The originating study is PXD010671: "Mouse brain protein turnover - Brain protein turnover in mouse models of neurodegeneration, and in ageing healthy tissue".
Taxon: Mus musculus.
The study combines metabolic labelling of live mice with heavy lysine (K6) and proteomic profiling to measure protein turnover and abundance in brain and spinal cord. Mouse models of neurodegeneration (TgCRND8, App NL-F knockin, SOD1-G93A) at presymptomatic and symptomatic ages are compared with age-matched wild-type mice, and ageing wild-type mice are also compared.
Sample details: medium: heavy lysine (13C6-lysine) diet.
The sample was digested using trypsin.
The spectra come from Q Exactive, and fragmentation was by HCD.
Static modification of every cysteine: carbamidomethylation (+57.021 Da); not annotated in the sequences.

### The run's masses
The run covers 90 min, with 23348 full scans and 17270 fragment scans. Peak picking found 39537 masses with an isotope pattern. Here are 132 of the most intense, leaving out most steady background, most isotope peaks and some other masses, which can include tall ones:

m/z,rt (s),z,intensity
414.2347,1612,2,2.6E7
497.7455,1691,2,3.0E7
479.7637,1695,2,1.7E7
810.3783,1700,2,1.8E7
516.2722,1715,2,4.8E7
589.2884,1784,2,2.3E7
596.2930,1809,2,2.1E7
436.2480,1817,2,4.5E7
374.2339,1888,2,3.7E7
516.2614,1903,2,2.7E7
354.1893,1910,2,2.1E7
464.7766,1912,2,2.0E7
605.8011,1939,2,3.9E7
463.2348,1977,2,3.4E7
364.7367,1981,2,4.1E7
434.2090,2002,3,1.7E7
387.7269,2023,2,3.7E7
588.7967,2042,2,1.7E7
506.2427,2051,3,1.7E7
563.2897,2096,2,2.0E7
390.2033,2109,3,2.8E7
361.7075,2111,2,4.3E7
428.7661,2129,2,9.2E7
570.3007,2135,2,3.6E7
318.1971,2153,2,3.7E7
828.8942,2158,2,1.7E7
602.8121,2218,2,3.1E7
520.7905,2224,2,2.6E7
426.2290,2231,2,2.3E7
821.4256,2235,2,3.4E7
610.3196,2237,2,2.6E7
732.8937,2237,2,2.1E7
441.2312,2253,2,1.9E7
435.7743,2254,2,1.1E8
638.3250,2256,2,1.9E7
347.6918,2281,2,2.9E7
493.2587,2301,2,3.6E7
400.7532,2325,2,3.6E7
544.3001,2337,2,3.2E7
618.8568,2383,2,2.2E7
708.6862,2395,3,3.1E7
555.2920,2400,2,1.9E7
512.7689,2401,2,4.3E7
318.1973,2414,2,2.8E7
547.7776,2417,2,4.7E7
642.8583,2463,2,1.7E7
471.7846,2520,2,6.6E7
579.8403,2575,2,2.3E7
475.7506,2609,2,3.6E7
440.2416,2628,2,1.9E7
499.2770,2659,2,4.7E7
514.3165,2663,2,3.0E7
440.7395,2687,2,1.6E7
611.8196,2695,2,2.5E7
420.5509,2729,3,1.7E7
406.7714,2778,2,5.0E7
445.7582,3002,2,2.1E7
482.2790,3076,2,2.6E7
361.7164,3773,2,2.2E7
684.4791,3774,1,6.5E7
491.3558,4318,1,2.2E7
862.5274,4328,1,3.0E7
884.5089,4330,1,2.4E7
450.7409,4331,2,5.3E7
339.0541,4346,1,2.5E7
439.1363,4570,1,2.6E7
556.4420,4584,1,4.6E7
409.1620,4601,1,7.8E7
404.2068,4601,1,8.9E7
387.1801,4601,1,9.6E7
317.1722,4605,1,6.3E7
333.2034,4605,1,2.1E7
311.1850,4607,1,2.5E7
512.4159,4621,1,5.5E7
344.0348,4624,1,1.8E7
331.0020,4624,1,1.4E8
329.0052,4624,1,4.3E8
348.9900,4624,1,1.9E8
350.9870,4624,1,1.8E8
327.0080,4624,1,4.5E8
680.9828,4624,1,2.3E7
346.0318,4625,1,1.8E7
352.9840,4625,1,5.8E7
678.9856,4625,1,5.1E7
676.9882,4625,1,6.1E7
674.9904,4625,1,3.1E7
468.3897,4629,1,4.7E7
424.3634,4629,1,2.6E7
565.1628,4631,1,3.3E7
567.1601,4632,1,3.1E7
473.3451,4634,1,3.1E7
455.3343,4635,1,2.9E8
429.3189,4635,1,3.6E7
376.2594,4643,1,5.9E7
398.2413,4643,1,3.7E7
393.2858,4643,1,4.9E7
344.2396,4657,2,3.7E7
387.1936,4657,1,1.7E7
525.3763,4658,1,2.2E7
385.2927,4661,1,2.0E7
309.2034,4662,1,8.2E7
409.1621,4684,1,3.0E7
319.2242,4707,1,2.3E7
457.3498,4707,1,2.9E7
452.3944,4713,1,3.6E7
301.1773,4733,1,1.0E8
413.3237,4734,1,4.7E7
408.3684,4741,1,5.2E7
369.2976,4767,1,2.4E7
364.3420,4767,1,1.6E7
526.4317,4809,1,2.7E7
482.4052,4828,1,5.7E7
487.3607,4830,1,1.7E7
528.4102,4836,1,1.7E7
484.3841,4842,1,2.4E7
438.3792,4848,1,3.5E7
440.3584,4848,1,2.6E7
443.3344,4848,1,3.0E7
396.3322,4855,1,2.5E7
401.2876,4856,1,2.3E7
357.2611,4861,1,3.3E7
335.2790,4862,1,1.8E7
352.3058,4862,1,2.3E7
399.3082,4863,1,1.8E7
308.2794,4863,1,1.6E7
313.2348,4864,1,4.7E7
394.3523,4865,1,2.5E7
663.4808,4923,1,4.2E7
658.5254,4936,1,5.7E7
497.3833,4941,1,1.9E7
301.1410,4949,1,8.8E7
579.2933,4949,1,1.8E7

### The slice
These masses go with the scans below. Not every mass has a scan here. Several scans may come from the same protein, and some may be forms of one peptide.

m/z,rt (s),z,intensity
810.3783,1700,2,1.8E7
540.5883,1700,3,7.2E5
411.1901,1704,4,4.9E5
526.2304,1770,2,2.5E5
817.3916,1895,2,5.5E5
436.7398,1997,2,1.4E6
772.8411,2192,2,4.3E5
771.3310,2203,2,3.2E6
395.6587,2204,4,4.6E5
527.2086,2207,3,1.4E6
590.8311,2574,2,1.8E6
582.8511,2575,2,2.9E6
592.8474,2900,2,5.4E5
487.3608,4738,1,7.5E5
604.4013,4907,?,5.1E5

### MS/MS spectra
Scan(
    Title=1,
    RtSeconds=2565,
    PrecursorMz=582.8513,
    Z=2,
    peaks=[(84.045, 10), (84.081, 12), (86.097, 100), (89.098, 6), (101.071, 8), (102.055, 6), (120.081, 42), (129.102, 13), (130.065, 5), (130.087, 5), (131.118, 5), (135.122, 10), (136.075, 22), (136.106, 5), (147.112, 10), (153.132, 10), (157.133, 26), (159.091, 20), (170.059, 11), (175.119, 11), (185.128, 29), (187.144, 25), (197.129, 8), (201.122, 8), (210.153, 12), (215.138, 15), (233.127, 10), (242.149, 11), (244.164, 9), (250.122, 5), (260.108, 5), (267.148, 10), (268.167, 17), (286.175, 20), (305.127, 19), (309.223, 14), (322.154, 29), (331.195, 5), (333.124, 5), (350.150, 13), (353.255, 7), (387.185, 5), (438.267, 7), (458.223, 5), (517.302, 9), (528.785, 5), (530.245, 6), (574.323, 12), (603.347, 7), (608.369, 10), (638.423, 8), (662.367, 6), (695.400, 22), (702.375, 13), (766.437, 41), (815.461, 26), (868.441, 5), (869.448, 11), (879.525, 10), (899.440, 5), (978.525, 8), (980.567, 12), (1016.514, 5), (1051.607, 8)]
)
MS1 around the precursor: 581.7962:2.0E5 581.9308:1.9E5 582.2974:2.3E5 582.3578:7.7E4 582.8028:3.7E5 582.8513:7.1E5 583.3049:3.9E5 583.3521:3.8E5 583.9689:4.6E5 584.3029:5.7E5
Interpreted peaks:
84.045  imm(E-H2O)
86.097  imm(L/I)
102.055  imm(E)
135.122  y1-H2O
136.106  y1-NH3
153.132  y1
157.133  a2
185.128  b2
187.144  internal-TL-CO
197.129  internal-TL-H2O
210.153  y2
215.138  internal-TL
268.167  b3-H2O
286.175  b3
309.223  y3
387.185  internal-SGLE
438.267  y4
517.302  y11-H2O^2
608.369  y6
695.400  y7
766.437  y8
879.525  y9
980.567  y10
1051.607  y11
Putative peptide: IATLASGLEVGK[Label:13C(6)] (prob. 0.99)
Source protein: Sodium/potassium-transporting ATPase subunit alpha-3 (Atp1a3, Q6PIC6)

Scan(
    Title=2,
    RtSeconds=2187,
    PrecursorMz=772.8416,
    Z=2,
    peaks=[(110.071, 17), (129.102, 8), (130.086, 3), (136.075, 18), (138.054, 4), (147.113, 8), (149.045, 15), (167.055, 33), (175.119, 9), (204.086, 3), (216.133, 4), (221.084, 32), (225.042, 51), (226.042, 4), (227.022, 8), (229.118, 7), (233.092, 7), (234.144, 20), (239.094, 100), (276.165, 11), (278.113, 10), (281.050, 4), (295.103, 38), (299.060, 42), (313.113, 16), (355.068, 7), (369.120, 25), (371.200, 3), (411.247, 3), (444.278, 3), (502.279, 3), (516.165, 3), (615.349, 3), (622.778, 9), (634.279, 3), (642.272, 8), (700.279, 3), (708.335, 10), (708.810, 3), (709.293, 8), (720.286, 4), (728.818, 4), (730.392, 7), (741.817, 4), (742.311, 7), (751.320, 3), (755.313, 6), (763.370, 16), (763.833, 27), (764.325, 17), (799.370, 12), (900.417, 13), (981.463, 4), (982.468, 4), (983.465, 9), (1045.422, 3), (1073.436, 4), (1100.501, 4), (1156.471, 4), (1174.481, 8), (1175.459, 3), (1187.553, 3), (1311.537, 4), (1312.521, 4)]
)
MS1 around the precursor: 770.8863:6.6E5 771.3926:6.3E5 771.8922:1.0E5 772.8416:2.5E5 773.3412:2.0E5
Interpreted peaks:
110.071  imm(H)
129.102  y1-H2O
130.086  y1-NH3
136.075  imm(Y)
147.113  y1
216.133  y2-H2O
234.144  y2
278.113  b2
371.200  y3
516.165  b4
634.279  y11^2
763.833  precursor-H2O^2
764.325  precursor-NH3^2
1073.436  b9
1156.471  b10-H2O
1174.481  b10
1311.537  b11
Putative peptide: YNTDCVQGLTHSK + a sodium ion in place of a proton (+21.982 Da) (site open) (prob. 0.50)
Source protein: Sodium/potassium-transporting ATPase subunit alpha-3 (Atp1a3, Q6PIC6), if the peptide is right

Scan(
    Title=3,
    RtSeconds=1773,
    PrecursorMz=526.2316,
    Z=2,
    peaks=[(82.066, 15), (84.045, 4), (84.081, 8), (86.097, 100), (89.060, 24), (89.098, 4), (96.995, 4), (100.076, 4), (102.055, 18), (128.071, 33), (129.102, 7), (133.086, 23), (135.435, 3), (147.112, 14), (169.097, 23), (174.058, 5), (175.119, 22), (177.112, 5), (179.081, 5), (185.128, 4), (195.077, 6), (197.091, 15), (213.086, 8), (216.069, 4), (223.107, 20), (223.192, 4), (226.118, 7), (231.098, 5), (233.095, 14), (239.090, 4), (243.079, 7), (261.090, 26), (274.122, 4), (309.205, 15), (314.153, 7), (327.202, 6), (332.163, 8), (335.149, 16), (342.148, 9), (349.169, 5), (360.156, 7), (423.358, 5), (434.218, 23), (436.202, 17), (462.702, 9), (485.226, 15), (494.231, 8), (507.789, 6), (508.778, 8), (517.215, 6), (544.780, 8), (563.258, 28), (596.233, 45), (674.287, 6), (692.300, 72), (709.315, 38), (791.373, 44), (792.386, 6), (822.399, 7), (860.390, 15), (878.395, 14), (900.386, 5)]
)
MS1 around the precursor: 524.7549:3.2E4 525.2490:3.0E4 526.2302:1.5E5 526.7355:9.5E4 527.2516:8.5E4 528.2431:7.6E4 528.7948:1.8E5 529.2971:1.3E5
Interpreted peaks:
84.045  imm(E-H2O)
102.055  imm(E)
174.058  b1
175.119  y1
197.091  b2-CH4SO
233.095  a2
243.079  b2-H2O
261.090  b2
332.163  a3
335.149  y2
342.148  b3-H2O
360.156  b3
434.218  y3
494.231  precursor-CH4SO^2
563.258  y4
674.287  y5-H2O
692.300  y5
791.373  y6
860.390  y7-H2O
878.395  y7
Putative peptide: [Delta:H(2)C(2)]-M[Oxidation]SVEEVCR (prob. 0.90)
Source protein: Sodium/potassium-transporting ATPase subunit alpha-3 (Atp1a3, Q6PIC6)

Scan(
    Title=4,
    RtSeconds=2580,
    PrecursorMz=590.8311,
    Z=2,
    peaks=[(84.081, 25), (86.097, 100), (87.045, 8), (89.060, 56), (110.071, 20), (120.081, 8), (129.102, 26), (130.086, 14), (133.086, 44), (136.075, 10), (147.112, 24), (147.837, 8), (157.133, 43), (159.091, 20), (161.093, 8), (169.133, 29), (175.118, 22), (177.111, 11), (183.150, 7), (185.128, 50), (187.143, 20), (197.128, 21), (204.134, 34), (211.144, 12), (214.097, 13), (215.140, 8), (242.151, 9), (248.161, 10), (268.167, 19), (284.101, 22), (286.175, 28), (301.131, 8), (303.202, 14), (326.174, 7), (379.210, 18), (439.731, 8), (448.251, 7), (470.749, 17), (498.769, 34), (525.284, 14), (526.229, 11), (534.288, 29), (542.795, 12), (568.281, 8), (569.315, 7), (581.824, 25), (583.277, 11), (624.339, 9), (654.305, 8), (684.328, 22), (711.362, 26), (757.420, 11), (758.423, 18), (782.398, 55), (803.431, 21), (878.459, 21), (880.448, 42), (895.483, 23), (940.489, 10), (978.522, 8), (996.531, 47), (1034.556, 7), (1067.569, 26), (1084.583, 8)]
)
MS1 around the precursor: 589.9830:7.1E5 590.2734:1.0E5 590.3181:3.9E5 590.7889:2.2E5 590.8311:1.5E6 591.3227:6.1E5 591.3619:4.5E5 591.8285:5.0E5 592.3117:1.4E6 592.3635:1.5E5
Relative to scan 1, the neutral mass is about 15.96 Da heavier. Shared peaks include scan 1's b2 and b3. Shifted by that mass: scan 1's y7 to 711.362, y8 to 782.398, y9 to 895.483, y10 to 996.531, y11 to 1067.569.
Interpreted peaks:
84.081  imm(K-NH3)
86.097  imm(L/I)
129.102  y1-H2O
130.086  y1-NH3
147.112  y1
157.133  a2
185.128  b2
187.143  internal-TL-CO
197.128  internal-TL-H2O
204.134  y2
215.140  internal-TL
268.167  b3-H2O
286.175  b3
303.202  y3
439.731  y9-NH3^2
498.769  y10^2
525.284  y11-H2O^2
534.288  y11^2
581.824  precursor-H2O^2
711.362  y7
782.398  y8
878.459  b9
895.483  y9
978.522  y10-H2O
996.531  y10
1034.556  b11
1067.569  y11
Putative peptide: IATLASGLEVGK, carrying a sodium ion in place of a proton (+21.982 Da) at an undetermined site (prob. 0.90)
Source protein: Sodium/potassium-transporting ATPase subunit alpha-3 (Atp1a3, Q6PIC6)

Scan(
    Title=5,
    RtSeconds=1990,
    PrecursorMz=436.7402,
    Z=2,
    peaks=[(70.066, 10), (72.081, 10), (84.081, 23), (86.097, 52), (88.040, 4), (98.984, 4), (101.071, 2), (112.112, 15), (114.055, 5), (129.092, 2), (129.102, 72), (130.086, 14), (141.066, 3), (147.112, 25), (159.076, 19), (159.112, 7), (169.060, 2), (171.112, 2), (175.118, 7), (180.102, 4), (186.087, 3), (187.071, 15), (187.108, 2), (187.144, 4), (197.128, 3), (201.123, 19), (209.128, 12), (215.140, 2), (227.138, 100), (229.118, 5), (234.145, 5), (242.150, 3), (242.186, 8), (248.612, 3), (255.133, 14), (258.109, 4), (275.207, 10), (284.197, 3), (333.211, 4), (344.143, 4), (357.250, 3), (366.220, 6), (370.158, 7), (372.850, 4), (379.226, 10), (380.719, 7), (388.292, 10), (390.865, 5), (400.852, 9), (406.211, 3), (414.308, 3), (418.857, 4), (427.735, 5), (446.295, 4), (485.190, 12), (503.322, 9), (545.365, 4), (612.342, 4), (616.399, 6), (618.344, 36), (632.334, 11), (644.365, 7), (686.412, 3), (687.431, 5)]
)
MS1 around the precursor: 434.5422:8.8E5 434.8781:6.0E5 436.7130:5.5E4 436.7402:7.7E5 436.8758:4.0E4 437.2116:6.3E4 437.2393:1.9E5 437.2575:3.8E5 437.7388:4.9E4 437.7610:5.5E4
Interpreted peaks:
84.081  imm(K-NH3)
86.097  imm(L/I)
88.040  imm(D)
114.055  a1
129.102  y1-H2O
130.086  y1-NH3
147.112  y1
201.123  internal-LD-CO
227.138  a2
229.118  internal-LD
242.186  internal-LK
255.133  b2
275.207  y2
344.143  internal-LDD
366.220  y6^2
370.158  b3
388.292  y3
427.735  precursor-H2O^2
485.190  b4
503.322  y4
618.344  y5
Putative peptide: [Delta:H(2)C(2)]-DLDDLKK (prob. 0.70)
Source protein: Sodium/potassium-transporting ATPase subunit alpha-3 (Atp1a3, Q6PIC6) (or a close relative), if the peptide is right

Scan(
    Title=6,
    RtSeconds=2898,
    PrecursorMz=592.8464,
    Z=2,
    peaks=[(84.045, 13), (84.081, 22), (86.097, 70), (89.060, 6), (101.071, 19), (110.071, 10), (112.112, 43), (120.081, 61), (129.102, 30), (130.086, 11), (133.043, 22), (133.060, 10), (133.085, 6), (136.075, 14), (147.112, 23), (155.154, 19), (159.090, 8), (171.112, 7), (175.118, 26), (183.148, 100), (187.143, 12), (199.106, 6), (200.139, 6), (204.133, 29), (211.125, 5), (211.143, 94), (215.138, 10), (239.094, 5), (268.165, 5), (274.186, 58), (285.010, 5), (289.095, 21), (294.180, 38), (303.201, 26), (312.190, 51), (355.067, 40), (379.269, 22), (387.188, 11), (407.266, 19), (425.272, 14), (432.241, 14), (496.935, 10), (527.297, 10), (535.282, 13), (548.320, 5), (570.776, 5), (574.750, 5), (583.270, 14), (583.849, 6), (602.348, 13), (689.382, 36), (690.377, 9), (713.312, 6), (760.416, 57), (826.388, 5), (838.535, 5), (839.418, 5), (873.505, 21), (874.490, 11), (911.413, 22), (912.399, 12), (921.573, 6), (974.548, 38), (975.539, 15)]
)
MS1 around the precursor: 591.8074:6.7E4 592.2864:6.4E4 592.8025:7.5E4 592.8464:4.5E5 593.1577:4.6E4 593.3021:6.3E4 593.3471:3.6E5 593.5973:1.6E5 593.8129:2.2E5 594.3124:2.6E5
Relative to scan 4, the neutral mass is about 4.03 Da heavier. The peaks in common include scan 4's y1, y2 and y3.
Interpreted peaks:
84.045  imm(E-H2O)
84.081  imm(K-NH3)
86.097  imm(L/I)
112.112  a1
129.102  y1-H2O
130.086  y1-NH3
147.112  y1
171.112  internal-GL
183.148  a2
187.143  internal-TL-CO
204.133  y2
211.143  b2
215.138  internal-TL
294.180  b3-H2O
303.201  y3
312.190  b3
387.188  internal-SGLE
407.266  b4-H2O
425.272  b4
432.241  y4
602.348  y6
689.382  y7
760.416  y8
873.505  y9
974.548  y10
Putative peptide: [Delta:H(2)C(2)]-IATLASGLEVGK (prob. 0.85)
Source protein: Sodium/potassium-transporting ATPase subunit alpha-3 (Atp1a3, Q6PIC6)

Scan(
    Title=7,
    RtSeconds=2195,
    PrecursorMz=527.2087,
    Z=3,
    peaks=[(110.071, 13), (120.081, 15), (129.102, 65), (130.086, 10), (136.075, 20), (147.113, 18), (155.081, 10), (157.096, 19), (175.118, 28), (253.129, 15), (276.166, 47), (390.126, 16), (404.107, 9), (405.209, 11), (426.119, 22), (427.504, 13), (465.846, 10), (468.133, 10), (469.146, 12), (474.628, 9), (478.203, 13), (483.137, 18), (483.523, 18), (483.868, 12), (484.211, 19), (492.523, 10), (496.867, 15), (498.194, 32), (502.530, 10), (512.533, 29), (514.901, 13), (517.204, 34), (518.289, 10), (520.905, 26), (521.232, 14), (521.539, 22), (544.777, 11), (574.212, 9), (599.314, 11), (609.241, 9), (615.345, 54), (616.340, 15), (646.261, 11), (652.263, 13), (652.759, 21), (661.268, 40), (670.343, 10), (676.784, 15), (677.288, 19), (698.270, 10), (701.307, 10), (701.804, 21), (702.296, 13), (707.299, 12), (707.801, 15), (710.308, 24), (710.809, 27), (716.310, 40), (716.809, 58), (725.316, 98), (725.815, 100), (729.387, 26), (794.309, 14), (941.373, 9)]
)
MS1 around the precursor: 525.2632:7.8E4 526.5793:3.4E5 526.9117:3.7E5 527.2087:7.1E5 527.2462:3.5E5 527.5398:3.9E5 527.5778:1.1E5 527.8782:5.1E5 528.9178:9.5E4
Interpreted peaks:
110.071  imm(H)
157.096  a2
175.118  y1
276.166  y2
405.209  y3
426.119  b7^2
427.504  y10^3
465.846  y11^3
474.628  b8-NH3^2
483.137  b8^2
498.194  y12^3
518.289  y4
615.345  y5
729.387  y6
Putative peptide: SPDCTHDNPLETR with a calcium ion in place of two protons (+37.947 Da) (unlocalised) (prob. 0.90)
Source protein: Sodium/potassium-transporting ATPase subunit alpha-3 (Atp1a3, Q6PIC6)

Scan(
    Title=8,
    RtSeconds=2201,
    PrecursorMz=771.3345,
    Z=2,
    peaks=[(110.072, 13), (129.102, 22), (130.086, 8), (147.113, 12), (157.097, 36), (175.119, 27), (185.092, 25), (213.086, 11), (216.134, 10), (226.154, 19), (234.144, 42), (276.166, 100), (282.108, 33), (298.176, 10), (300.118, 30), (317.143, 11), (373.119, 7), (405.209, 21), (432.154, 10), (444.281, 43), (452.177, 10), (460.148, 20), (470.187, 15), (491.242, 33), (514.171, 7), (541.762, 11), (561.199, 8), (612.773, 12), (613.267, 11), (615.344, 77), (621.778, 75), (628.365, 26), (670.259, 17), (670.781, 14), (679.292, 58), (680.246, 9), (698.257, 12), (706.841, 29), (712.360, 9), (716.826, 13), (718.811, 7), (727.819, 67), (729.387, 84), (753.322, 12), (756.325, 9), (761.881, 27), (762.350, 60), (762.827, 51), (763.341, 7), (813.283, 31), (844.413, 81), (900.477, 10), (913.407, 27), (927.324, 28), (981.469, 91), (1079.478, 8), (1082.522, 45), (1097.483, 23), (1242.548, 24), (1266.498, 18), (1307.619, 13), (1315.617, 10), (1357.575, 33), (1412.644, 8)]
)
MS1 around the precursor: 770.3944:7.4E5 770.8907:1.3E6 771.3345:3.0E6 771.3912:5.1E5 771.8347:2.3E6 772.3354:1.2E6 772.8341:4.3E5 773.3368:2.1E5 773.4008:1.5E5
Relative to scan 7, this peptide measures about 37.95 Da lighter. The peaks in common include scan 7's y1, y2, y3, y5 and y6.
Interpreted peaks:
110.072  imm(H)
157.097  a2
175.119  y1
185.092  b2
213.086  internal-PD
276.166  y2
282.108  b3-H2O
300.118  b3
373.119  internal-PDC
405.209  y3
432.154  a4
460.148  b4
491.242  y8^2
514.171  internal-DCTH
541.762  y9^2
561.199  b5
612.773  y10-H2O^2
613.267  y10-NH3^2
615.344  y5
621.778  y10^2
670.259  a6
670.781  y11-NH3^2
679.292  y11^2
680.246  b6-H2O
698.257  b6
712.360  y6-NH3
718.811  y12-H2O^2
727.819  y12^2
729.387  y6
762.827  precursor-NH3^2
813.283  b7
844.413  y7
927.324  b8
981.469  y8
1082.522  y9
1242.548  y10
1266.498  b11
1357.575  y11
Putative peptide: SPDCTHDNPLETR (prob. 0.99)
Source protein: Sodium/potassium-transporting ATPase subunit alpha-3 (Atp1a3, Q6PIC6)

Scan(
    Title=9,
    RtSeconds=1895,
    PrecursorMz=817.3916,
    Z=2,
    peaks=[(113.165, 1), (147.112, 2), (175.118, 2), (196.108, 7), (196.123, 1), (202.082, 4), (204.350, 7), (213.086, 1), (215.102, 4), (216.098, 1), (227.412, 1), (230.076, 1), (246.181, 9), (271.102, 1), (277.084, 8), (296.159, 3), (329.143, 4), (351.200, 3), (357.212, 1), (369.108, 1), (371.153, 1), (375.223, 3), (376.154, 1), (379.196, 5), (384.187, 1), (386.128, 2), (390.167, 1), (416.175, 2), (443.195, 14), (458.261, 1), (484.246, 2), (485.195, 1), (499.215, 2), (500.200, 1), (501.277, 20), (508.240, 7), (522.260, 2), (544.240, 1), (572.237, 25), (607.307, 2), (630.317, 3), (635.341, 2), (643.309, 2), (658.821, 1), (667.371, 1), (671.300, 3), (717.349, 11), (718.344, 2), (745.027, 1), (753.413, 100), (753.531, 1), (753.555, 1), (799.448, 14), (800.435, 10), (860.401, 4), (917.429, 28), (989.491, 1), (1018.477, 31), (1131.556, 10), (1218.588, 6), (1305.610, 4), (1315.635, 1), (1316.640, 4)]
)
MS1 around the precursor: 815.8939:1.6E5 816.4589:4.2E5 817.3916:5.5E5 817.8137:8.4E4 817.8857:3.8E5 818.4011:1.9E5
Interpreted peaks:
175.118  y1
215.102  b2
329.143  b3
416.175  b4
484.246  y4-NH3
485.195  b5-H2O
501.277  y4
630.317  y5
717.349  b7
860.401  y7
917.429  b9
1018.477  y9
1131.556  y10
1218.588  y11
1305.610  y12
Putative peptide: VDNSSLTGE[Methyl]SEPQTR (prob. 0.90)
Source protein: Sodium/potassium-transporting ATPase subunit alpha-3 (Atp1a3, Q6PIC6) (or a close relative)

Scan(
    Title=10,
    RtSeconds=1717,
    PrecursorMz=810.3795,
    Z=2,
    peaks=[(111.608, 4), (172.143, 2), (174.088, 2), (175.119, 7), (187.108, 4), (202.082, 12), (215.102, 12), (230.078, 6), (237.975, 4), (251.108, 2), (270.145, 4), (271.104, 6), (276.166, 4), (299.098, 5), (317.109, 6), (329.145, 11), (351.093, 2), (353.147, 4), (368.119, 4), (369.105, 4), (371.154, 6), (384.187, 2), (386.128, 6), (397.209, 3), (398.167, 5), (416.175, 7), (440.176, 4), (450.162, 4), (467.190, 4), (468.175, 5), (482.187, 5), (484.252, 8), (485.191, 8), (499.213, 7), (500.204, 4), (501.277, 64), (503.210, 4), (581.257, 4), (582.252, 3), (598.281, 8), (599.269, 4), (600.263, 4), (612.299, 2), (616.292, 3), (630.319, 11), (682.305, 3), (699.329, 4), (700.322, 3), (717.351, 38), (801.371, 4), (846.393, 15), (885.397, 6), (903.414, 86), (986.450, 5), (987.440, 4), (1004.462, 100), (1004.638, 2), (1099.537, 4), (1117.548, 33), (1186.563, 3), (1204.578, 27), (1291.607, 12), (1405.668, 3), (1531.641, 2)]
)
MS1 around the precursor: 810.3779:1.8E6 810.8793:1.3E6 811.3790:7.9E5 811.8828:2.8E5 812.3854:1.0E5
Against scan 9, this peptide measures about 14.02 Da lighter. The peaks in common include that scan's b2, b3, b4, y1, y4 and y5. Shifted by that mass: that scan's y7 to 846.393, y9 to 1004.462, y10 to 1117.548, y11 to 1204.578, y12 to 1291.607.
Interpreted peaks:
174.088  internal-NS-CO
175.119  y1
187.108  a2
202.082  internal-NS
215.102  b2
230.078  internal-DN
276.166  y2
299.098  internal-DNS-H2O
317.109  internal-DNS
329.145  b3
398.167  b4-H2O
416.175  b4
484.252  y4-NH3
501.277  y4
503.210  b5
598.281  b6-H2O
599.269  b6-NH3
616.292  b6
630.319  y5
699.329  b7-H2O
801.371  precursor-H2O^2
846.393  y7
885.397  b9-H2O
986.450  y9-H2O
987.440  y9-NH3
1004.462  y9
1099.537  y10-H2O
1117.548  y10
1186.563  y11-H2O
1204.578  y11
1291.607  y12
Putative peptide: VDNSSLTGESEPQTR (prob. 0.99)
Source protein: Sodium/potassium-transporting ATPase subunit alpha-3 (Atp1a3, Q6PIC6) (or a close relative)

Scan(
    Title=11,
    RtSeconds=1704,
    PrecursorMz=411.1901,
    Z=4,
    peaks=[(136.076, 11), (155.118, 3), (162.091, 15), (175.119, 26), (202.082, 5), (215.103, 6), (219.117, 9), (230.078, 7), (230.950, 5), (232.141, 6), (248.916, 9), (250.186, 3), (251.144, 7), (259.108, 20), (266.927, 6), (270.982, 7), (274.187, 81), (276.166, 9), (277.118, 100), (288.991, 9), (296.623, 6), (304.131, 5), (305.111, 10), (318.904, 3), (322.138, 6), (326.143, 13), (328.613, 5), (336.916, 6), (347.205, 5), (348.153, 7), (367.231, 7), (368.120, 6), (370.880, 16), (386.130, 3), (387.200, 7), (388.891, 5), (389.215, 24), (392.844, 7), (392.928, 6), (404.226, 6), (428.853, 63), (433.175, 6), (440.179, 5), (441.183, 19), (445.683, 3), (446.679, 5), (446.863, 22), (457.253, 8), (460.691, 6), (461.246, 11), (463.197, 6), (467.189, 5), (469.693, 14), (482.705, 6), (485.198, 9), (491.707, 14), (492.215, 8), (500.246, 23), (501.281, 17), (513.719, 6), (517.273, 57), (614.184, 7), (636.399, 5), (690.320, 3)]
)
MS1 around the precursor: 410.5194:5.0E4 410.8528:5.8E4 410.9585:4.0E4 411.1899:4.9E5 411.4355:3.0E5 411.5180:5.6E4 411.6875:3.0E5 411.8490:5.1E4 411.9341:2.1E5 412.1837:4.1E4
Interpreted peaks:
175.119  y1
215.103  b2
251.144  y4^2
276.166  y2
387.200  y3-NH3
404.226  y3
463.197  y8^2
485.198  b5-H2O
501.281  y4
513.719  y9^2
Putative peptide: VDNSSLTGESEPQTR with a sodium ion in place of a proton (+21.982 Da); the site is not settled (prob. 0.40)
Source protein: Sodium/potassium-transporting ATPase subunit alpha-3 (Atp1a3, Q6PIC6) (or a close relative), if the peptide is right

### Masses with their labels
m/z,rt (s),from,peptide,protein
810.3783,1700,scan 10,VDNSSLTGESEPQTR,Atp1a3 (or a close relative)
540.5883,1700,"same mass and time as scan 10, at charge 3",VDNSSLTGESEPQTR,Atp1a3 (or a close relative)
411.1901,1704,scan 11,"VDNSSLTGESEPQTR plus a sodium ion in place of a proton (+21.982 Da), site not determined (only a guess)","Atp1a3 (or a close relative), if the peptide is right"
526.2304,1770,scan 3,[Delta:H(2)C(2)]-M[Oxidation]SVEEVCR,Atp1a3
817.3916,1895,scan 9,VDNSSLTGE[Methyl]SEPQTR,Atp1a3 (or a close relative)
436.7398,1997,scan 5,[Delta:H(2)C(2)]-DLDDLKK (uncertain),"Atp1a3 (or a close relative), if the peptide is right"
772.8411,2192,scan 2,"YNTDCVQGLTHSK, carrying a sodium ion in place of a proton (+21.982 Da) at an undetermined site (only a guess)","Atp1a3, if the peptide is right"
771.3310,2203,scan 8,SPDCTHDNPLETR,Atp1a3
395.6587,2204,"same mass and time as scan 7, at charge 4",SPDCTHDNPLETR with a calcium ion in place of two protons (+37.947 Da) (unlocalised),Atp1a3
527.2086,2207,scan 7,SPDCTHDNPLETR with a calcium ion in place of two protons (+37.947 Da); the site is not settled,Atp1a3
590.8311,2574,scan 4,IATLASGLEVGK with a sodium ion in place of a proton (+21.982 Da); the site is not settled,Atp1a3
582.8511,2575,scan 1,IATLASGLEVGK[Label:13C(6)],Atp1a3
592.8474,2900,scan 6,[Delta:H(2)C(2)]-IATLASGLEVGK,Atp1a3
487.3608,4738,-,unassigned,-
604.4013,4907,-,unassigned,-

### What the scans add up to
- Scans 1, 3, 4, 6, 7, 8, 9 and 10: 4 peptides of Sodium/potassium-transporting ATPase subunit alpha-3 (Atp1a3, Q6PIC6). These scans cover residues 36-43, 203-230 and 260-271 of its 1013 residues. 1 of the peptides could also come from a close relative. Scans 2, 5 and 11 may belong here too.